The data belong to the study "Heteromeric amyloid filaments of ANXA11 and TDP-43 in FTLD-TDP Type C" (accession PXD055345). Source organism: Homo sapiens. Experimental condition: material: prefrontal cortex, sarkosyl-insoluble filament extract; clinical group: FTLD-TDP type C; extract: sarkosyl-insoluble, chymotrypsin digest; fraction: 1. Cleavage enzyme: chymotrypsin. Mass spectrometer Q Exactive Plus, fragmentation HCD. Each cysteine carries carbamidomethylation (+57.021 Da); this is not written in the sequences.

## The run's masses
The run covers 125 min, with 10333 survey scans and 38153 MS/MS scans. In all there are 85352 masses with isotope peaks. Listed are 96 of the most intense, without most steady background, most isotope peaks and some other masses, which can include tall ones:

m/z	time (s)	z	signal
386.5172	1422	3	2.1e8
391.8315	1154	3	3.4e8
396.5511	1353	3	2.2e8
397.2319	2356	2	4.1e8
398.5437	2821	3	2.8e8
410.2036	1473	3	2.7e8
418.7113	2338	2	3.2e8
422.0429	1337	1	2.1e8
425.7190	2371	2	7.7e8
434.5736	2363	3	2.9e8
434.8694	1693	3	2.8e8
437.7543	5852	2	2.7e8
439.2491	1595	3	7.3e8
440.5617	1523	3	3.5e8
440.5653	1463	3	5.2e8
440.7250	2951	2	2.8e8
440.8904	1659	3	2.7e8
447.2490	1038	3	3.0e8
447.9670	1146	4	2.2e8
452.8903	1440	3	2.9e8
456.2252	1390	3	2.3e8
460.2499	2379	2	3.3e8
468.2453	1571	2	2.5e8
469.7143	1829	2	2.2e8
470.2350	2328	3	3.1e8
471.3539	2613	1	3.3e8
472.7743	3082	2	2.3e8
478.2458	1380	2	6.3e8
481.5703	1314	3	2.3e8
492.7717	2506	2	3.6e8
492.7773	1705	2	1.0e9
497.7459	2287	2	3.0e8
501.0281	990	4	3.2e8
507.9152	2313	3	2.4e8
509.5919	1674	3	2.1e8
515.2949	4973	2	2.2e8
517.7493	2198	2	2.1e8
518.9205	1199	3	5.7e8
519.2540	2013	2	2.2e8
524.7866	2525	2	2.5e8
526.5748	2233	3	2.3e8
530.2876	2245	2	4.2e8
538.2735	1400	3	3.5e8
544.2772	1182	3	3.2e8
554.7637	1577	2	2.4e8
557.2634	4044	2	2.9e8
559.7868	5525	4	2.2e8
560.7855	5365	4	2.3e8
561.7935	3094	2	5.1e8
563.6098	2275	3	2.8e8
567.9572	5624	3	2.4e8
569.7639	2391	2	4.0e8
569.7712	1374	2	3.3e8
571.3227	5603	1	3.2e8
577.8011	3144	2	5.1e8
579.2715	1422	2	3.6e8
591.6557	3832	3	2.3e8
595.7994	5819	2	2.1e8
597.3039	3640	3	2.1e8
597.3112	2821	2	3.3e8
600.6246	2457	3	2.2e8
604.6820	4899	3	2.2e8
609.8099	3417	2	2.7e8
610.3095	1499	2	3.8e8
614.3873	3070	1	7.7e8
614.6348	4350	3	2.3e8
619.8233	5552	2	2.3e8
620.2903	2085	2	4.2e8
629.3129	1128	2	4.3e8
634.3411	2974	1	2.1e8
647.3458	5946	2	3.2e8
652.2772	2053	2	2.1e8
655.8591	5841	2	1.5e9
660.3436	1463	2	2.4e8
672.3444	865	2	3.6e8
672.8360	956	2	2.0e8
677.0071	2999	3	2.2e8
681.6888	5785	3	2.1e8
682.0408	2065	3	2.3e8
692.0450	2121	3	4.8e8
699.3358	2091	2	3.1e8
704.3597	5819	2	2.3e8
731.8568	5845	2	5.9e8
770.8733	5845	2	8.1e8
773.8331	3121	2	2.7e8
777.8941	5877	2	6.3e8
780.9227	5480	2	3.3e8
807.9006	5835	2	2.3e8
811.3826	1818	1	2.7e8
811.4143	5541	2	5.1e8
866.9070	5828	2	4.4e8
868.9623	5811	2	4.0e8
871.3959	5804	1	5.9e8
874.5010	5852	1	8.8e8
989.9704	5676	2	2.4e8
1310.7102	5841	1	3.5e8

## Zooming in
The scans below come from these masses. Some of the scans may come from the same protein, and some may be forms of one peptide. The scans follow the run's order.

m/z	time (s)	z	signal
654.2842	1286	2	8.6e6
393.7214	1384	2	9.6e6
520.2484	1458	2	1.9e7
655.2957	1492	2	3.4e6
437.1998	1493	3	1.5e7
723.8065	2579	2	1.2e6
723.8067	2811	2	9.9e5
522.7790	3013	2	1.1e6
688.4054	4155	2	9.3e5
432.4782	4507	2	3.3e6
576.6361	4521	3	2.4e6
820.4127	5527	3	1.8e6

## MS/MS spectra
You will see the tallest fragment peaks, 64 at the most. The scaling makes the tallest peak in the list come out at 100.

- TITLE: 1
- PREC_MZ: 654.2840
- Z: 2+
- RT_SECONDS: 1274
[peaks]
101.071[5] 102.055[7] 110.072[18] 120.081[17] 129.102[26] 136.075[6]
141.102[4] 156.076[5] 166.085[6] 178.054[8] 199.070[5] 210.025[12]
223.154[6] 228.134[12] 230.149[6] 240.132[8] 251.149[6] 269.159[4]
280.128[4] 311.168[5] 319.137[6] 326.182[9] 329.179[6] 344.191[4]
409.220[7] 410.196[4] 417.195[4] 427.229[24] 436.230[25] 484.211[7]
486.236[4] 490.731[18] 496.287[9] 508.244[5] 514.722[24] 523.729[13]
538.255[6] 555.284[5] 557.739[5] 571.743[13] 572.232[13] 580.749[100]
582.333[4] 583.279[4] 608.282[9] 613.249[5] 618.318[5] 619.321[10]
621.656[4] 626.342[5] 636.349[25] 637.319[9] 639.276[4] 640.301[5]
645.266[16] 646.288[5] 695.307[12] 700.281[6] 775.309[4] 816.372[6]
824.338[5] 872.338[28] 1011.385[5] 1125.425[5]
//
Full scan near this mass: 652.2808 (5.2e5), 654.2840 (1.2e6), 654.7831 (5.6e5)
Ions assigned: 166.09 y(1), 280.13 y(2), 436.23 y(3), 608.28 y(5), 695.31 y(6), 824.34 y(7), 490.73 y(8)++, 199.07 b(2), 484.21 b(4), 613.25 b(5), 700.28 b(6), 872.34 b(8), 514.72 b(9)++, 571.74 b(10)++, 645.27 parent-H2O++, 101.07 imm(Q), 102.06 imm(E), 120.08 imm(F)
Assignment: (-17.03)-QSERESGDRNF [secure, 99%]
Source protein: Glutaminase kidney isoform, mitochondrial (GLS, O94925)

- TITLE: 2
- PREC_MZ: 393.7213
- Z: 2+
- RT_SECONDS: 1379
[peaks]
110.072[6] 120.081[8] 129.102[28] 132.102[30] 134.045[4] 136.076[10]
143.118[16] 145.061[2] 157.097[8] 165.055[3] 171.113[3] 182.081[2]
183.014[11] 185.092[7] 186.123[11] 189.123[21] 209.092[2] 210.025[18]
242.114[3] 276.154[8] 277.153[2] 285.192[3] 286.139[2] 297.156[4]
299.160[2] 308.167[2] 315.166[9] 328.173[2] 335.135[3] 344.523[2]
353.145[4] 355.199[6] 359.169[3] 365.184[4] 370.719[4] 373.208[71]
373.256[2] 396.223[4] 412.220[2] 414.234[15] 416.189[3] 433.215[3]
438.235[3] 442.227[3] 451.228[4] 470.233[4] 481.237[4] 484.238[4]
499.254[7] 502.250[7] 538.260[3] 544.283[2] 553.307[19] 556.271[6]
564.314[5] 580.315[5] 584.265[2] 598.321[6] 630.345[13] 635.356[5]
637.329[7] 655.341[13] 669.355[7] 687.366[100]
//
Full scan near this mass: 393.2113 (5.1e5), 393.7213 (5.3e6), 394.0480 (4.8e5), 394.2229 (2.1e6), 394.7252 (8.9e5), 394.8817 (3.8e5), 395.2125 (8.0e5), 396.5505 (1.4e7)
Ions assigned: 132.10 y(1), 189.12 y(2), 276.15 y(3), 373.21 y(4), 502.25 y(5), 630.35 y(6), 687.37 y(7), 157.10 b(2), 285.19 b(3), 414.23 b(4), 598.32 b(6), 655.34 b(7), 328.17 b(7)++, 171.11 y(2)-H2O, 355.20 y(4)-H2O, 484.24 y(5)-H2O, 669.36 y(7)-H2O, 396.22 b(4)-H2O, 637.33 b(7)-H2O, 129.10 a(2), 145.06 int. SG, 185.09 int. PS, 186.12 int. GK, 242.11 int. PSG, 297.16 int. GKE-H2O, 315.17 int. GKE, 412.22 int. GKEP, 442.23 int. KEPS
Assignment: VGKEPSGL [secure, 99%]
Source protein: Glutaminase kidney isoform, mitochondrial (GLS, O94925) (or a close relative)

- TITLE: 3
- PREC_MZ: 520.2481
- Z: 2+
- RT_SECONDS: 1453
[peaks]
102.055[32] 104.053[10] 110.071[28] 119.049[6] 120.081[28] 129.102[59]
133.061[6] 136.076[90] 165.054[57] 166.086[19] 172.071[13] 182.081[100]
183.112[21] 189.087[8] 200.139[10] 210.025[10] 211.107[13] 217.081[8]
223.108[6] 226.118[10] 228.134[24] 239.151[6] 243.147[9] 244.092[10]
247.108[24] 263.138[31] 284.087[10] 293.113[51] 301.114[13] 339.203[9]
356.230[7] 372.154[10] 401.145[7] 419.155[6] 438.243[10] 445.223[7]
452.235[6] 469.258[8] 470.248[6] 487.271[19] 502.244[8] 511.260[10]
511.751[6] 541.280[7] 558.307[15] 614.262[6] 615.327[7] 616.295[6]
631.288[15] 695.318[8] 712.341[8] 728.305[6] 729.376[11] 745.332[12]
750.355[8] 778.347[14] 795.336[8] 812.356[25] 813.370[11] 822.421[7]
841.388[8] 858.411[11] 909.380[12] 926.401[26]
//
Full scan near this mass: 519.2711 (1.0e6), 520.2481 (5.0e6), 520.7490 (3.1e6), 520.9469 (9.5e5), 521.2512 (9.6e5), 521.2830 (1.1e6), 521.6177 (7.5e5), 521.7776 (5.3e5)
Ions assigned: 182.08 y(1), 812.36 y(7), 926.40 y(8), 228.13 b(2), 356.23 b(3), 487.27 b(4), 558.31 b(5), 615.33 b(6), 729.38 b(7), 858.41 b(8), 293.11 y(2)-H2O, 795.34 y(7)-NH3, 909.38 y(8)-NH3, 211.11 b(2)-NH3, 339.20 b(3)-NH3, 469.26 b(4)-H2O, 470.25 b(4)-NH3, 541.28 b(5)-NH3, 712.34 b(7)-NH3, 841.39 b(8)-NH3, 200.14 a(2), 172.07 int. GN, 243.15 int. NK, 244.09 int. NE, 301.11 int. GNE, 372.15 int. AGNE, 445.22 int. NKMA, 102.06 imm(E), 104.05 imm(M), 136.08 imm(Y)
Assignment: LNKMAGNEY [secure, 99%]
Source protein: Glutaminase kidney isoform, mitochondrial (GLS, O94925) (or a close relative)

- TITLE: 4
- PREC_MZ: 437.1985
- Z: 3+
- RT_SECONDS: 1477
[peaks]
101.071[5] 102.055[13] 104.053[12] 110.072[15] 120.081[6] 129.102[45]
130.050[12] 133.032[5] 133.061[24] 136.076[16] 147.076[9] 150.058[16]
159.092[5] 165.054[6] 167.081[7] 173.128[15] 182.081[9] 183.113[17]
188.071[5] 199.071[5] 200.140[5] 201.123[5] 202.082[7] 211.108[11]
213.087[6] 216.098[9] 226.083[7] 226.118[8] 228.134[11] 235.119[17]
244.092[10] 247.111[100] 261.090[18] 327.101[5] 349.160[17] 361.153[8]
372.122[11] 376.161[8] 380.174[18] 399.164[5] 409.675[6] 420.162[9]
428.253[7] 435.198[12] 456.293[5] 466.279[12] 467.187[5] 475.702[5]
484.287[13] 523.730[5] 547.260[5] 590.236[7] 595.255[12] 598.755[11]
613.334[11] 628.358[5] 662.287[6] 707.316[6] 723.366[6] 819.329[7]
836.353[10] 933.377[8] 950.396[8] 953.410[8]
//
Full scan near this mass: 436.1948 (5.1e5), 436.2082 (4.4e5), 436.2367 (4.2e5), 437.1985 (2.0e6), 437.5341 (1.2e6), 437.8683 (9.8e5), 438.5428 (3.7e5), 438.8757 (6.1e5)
Ions assigned: 150.06 y(1), 247.11 y(2), 361.15 y(3), 723.37 y(6), 953.41 y(8), 598.76 y(10)++, 228.13 b(2), 590.24 y(10)-NH3++, 211.11 b(2)-NH3, 349.16 b(6)-H2O++, 523.73 b(9)-NH3++, 200.14 a(2), 102.06 imm(E), 104.05 imm(M), 110.07 imm(H)
Assignment: LNEDDKPHNPM [secure, 99%]
Source protein: Glutaminase kidney isoform, mitochondrial (GLS, O94925)

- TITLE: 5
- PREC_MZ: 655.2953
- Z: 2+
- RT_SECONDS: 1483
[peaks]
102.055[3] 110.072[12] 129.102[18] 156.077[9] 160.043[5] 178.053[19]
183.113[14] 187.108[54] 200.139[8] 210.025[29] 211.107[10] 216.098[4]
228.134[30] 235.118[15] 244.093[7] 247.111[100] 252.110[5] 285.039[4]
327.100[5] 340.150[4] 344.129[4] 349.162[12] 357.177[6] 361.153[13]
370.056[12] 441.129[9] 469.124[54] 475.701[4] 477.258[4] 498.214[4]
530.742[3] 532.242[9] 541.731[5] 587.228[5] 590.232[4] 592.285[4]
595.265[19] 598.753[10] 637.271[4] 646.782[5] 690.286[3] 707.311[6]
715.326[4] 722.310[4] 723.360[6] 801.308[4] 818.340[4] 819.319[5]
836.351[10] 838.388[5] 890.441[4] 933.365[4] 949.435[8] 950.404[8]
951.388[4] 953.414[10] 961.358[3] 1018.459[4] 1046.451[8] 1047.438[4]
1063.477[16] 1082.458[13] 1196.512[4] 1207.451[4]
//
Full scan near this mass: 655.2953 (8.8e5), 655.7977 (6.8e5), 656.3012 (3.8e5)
The same neutral mass as scan 4, at another charge and at about the same time. The peaks in common include that scan's b(2), y(2), y(3), y(6), y(8) and y(10)++.
Ions assigned: 247.11 y(2), 361.15 y(3), 498.21 y(4), 595.27 y(5), 723.36 y(6), 838.39 y(7), 953.41 y(8), 1082.46 y(9), 541.73 y(9)++, 598.75 y(10)++, 228.13 b(2), 357.18 b(3), 587.23 b(5), 715.33 b(6), 949.44 b(8), 1063.48 b(9), 532.24 b(9)++, 344.13 y(3)-NH3, 211.11 b(2)-NH3, 340.15 b(3)-NH3, 349.16 b(6)-H2O++, 1046.45 b(9)-NH3, 200.14 a(2), 646.78 parent-NH3++, 216.10 int. NE-CO, 235.12 int. PH, 244.09 int. NE, 252.11 int. HN, 477.26 int. KPHN, 102.06 imm(E), 110.07 imm(H)
Assignment: LNEDDKPHNPM [secure, 99%]
Source protein: Glutaminase kidney isoform, mitochondrial (GLS, O94925)

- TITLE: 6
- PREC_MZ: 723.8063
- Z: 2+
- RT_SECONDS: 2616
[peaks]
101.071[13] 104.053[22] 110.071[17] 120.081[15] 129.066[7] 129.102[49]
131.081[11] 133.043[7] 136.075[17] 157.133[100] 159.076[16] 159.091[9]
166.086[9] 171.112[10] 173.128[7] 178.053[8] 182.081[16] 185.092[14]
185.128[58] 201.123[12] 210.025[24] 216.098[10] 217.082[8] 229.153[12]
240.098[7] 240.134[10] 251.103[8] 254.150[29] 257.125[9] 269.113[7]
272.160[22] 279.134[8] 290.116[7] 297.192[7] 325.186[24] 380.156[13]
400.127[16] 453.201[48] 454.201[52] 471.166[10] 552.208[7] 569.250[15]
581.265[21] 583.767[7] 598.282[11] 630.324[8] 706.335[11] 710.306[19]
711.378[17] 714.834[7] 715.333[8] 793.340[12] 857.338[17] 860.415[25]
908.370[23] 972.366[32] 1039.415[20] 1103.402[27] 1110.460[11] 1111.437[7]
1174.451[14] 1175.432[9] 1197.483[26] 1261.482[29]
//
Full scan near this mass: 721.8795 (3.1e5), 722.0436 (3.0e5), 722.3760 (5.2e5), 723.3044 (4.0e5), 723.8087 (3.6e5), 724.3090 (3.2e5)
Ions assigned: 182.08 y(1), 453.20 y(3), 581.27 y(4), 710.31 y(5), 857.34 y(6), 972.37 y(7), 1103.40 y(8), 552.21 y(8)++, 1174.45 y(9), 1261.48 y(10), 185.13 b(2), 272.16 b(3), 793.34 y(6)-CH4SO, 908.37 y(7)-CH4SO, 1039.42 y(8)-CH4SO, 1197.48 y(10)-CH4SO, 254.15 b(3)-H2O, 325.19 b(4)-H2O, 157.13 a(2), 131.08 int. SA-CO, 159.08 int. SA, 173.13 int. LS-CO, 201.12 int. LS, 290.12 int. SAM, 101.07 imm(Q), 104.05 imm(M), 136.08 imm(Y)
Assignment: ALSAMDM(+15.99)EQRDY as its M+1 isotope [secure, 99%]
Source protein: Glutaminase kidney isoform, mitochondrial (GLS, O94925)

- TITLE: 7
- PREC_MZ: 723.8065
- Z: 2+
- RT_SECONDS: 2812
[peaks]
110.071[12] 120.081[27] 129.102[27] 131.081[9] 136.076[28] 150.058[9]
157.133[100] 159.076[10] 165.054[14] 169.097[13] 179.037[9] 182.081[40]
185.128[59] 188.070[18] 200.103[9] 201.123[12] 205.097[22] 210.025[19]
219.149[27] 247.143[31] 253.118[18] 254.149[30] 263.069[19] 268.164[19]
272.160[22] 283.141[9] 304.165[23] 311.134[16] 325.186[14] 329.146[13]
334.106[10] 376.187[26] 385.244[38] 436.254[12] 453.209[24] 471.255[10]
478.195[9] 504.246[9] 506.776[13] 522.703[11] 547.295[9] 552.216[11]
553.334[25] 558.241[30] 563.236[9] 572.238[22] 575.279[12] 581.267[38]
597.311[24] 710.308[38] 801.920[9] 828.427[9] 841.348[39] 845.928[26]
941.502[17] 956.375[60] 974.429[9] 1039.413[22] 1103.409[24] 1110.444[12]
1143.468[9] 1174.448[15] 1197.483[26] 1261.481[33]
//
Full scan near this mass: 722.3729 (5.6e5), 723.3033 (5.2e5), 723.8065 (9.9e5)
Ions assigned: 182.08 y(1), 453.21 y(3), 581.27 y(4), 710.31 y(5), 841.35 y(6), 956.38 y(7), 1103.41 y(8), 1174.45 y(9), 1261.48 y(10), 185.13 b(2), 272.16 b(3), 1039.41 y(8)-CH4SO, 1110.44 y(9)-CH4SO, 1197.48 y(10)-CH4SO, 254.15 b(3)-H2O, 325.19 b(4)-H2O, 157.13 a(2), 131.08 int. SA-CO, 159.08 int. SA, 201.12 int. LS, 263.07 int. M(+15.99)D, 334.11 int. AM(+15.99)D, 136.08 imm(Y)
Assignment: ALSAM(+15.99)DMEQRDY as its M+1 isotope [secure, 99%]
Source protein: Glutaminase kidney isoform, mitochondrial (GLS, O94925)

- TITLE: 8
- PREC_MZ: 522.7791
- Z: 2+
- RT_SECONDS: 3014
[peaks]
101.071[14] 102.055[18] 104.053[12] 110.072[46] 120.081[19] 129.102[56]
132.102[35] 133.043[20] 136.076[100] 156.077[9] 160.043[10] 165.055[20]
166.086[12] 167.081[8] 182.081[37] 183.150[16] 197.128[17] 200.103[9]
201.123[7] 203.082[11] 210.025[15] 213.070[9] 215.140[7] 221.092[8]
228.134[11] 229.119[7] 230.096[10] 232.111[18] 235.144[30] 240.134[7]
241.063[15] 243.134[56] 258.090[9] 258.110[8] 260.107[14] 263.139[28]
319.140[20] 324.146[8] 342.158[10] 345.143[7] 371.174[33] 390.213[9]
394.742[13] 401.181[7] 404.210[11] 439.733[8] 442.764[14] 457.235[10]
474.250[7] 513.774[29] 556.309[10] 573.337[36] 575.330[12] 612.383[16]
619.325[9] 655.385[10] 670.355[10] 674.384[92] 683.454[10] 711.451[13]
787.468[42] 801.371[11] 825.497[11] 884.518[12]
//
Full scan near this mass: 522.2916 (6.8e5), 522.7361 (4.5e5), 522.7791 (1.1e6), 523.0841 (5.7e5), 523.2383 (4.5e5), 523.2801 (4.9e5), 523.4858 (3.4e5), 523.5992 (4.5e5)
Ions assigned: 132.10 y(1), 573.34 y(5), 674.38 y(6), 787.47 y(7), 884.52 y(8), 442.76 y(8)++, 258.09 b(2), 371.17 b(3), 457.24 b(8)++, 556.31 y(5)-NH3, 133.04 a(1), 230.10 a(2), 513.77 parent-H2O++, 102.06 imm(E)
Assignment: CPITGERVL [secure, 99%]
Source protein: Glutaminase kidney isoform, mitochondrial (GLS, O94925)

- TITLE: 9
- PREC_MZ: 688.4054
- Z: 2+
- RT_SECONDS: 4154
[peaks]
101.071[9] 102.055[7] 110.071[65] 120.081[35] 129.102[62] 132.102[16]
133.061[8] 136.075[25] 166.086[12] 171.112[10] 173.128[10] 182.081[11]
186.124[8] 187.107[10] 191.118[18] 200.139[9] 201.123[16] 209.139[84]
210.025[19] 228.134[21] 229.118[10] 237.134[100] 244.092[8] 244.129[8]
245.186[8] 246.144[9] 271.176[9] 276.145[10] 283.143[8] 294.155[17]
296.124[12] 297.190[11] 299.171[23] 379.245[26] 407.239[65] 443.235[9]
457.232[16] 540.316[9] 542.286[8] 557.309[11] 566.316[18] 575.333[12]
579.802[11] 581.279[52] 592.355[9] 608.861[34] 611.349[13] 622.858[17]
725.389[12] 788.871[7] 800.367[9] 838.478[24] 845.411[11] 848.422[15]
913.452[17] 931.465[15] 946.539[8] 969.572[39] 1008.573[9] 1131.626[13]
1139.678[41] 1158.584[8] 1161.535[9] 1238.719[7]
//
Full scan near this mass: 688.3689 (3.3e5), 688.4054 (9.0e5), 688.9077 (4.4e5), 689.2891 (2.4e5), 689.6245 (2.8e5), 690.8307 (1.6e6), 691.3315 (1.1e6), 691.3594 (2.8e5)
Ions assigned: 132.10 y(1), 245.19 y(2), 969.57 y(11), 1139.68 y(13), 237.13 b(2), 294.16 b(3), 407.24 b(4), 575.33 b(6), 946.54 b(10), 1131.63 b(13), 566.32 b(13)++, 622.86 b(14)++, 276.15 b(3)-H2O, 209.14 a(2), 379.25 a(4), 171.11 int. GL, 200.14 int. AK, 228.13 int. GVA, 244.13 int. SGV, 297.19 int. PAK, 299.17 int. AGGI, 540.32 int. PAKSGV, 110.07 imm(H)
Assignment: HVGLPAKSGVAGGIL [secure, 99%]
Source protein: Glutaminase kidney isoform, mitochondrial (GLS, O94925)

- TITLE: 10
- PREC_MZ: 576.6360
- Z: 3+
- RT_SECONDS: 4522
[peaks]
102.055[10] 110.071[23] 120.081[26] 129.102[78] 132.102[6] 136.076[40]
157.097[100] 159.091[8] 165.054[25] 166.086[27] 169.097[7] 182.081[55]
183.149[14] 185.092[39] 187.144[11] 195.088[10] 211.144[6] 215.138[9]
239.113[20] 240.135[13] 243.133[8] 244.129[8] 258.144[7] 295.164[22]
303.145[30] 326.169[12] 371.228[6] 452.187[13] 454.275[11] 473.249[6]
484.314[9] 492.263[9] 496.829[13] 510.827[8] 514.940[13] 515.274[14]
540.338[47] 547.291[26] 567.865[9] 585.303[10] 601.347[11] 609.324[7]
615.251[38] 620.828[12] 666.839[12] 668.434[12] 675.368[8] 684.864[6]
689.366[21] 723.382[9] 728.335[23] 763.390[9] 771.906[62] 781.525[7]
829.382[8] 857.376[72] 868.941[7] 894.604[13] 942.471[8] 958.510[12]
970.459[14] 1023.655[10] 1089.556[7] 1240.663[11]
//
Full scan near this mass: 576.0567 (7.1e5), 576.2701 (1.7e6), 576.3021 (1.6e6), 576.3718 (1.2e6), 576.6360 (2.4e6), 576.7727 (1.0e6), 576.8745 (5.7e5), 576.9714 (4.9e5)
Ions assigned: 166.09 y(1), 303.15 y(2), 473.25 y(4), 601.35 y(5), 958.51 y(9), 1089.56 y(10), 609.32 y(11)++, 666.84 y(12)++, 723.38 y(13)++, 771.91 y(14)++, 514.94 y(14)+++, 547.29 y(15)+++, 185.09 b(2), 763.39 y(14)-NH3++, 157.10 a(2), 326.17 int. PLD, 585.30 int. PLDKM, 110.07 imm(H), 120.08 imm(F), 515.27 y(14)+++ M+1
Assignment: SPPLDKMGNSVKGIHF as its M+1 isotope [secure, 99%]
Source protein: Glutaminase kidney isoform, mitochondrial (GLS, O94925)

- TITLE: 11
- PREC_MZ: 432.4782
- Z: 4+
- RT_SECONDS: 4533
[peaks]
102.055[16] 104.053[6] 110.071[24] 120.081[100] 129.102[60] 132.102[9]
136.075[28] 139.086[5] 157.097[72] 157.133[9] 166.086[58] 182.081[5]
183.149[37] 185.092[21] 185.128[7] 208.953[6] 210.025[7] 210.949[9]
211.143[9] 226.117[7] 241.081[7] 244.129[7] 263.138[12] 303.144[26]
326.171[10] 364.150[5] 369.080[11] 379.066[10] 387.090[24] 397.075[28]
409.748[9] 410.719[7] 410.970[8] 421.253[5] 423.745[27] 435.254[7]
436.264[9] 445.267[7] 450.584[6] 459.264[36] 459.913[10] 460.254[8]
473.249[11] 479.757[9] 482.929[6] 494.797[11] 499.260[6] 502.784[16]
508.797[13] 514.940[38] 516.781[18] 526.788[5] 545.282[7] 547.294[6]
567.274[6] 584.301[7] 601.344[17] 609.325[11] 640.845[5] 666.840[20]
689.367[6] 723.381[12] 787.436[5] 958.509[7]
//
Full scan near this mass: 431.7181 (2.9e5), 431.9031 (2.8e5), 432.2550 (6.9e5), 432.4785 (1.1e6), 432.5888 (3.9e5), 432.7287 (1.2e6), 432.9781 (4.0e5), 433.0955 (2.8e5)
Ions assigned: 166.09 y(1), 303.14 y(2), 473.25 y(4), 601.34 y(5), 958.51 y(9), 479.76 y(9)++, 545.28 y(10)++, 609.33 y(11)++, 666.84 y(12)++, 723.38 y(13)++, 514.94 y(14)+++, 547.29 y(15)+++, 410.72 y(15)++++, 185.09 b(2), 157.10 a(2), 183.15 int. PL-CO, 211.14 int. PL, 244.13 int. DK, 326.17 int. PLD, 436.26 int. KGIH, 104.05 imm(M), 110.07 imm(H), 120.08 imm(F), 410.97 y(15)++++ M+1
Assignment: SPPLDKMGNSVKGIHF [secure, 99%]
Source protein: Glutaminase kidney isoform, mitochondrial (GLS, O94925)

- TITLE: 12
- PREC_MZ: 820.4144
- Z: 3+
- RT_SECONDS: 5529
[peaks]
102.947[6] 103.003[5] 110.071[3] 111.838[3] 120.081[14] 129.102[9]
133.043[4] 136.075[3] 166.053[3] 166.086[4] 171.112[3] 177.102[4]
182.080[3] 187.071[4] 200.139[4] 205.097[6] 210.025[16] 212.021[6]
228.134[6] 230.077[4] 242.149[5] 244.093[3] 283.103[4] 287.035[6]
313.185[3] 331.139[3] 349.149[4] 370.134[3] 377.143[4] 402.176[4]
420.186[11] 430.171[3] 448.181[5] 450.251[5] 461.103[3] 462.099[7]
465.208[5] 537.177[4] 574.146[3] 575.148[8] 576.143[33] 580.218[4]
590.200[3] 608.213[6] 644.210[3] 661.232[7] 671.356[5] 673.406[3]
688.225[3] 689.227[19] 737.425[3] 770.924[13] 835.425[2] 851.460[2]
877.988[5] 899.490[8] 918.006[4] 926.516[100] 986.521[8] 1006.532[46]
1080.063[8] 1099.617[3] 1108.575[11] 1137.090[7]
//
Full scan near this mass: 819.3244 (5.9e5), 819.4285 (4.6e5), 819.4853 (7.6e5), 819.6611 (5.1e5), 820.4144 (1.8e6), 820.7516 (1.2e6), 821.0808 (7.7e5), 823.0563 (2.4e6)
Ions assigned: 899.49 y(8), 450.25 y(8)++, 986.52 y(9), 1099.62 y(10), 770.92 y(14)++, 877.99 y(16)++, 926.52 y(17)++, 1006.53 y(18)++, 1080.06 y(19)++, 1108.58 y(20)++, 1137.09 y(21)++, 187.07 b(2), 244.09 b(3), 448.18 b(5), 608.21 b(6), 918.01 y(17)-NH3++, 283.10 b(4)-H2O, 430.17 b(5)-H2O, 590.20 b(6)-H2O, 420.19 a(5), 580.22 a(6), 171.11 int. AV, 177.10 int. GF-CO, 205.10 int. GF, 230.08 int. N(+0.98)GG, 377.14 int. N(+0.98)GGF, 120.08 imm(F), 133.04 imm(C(cam))
Assignment: AN(+0.98)GGFCPITGERVLSPEAVRNTL [secure, 98%]
Source protein: Glutaminase kidney isoform, mitochondrial (GLS, O94925)

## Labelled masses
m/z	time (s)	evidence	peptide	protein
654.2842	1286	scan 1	(-17.03)-QSERESGDRNF	GLS
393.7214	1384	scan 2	VGKEPSGL	GLS (or a close relative)
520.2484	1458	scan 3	LNKMAGNEY	GLS (or a close relative)
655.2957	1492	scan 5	LNEDDKPHNPM	GLS
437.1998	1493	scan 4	LNEDDKPHNPM	GLS
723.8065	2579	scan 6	ALSAMDM(+15.99)EQRDY as its M+1 isotope	GLS
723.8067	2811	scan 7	ALSAM(+15.99)DMEQRDY as its M+1 isotope	GLS
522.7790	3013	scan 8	CPITGERVL	GLS
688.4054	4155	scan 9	HVGLPAKSGVAGGIL	GLS
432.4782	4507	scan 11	SPPLDKMGNSVKGIHF	GLS
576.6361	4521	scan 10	SPPLDKMGNSVKGIHF as its M+1 isotope	GLS
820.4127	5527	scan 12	AN(+0.98)GGFCPITGERVLSPEAVRNTL	GLS

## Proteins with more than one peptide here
- Scans 1, 2, 3, 4, 5, 6, 7, 8, 9, 10, 11 and 12: 9 peptides of Glutaminase kidney isoform, mitochondrial (GLS, O94925). These scans cover residues 309-316, 323-333, 362-370, 379-389, 435-457, 475-489, 502-517 and 573-584 of its 669 residues. 2 of the peptides could also come from a close relative.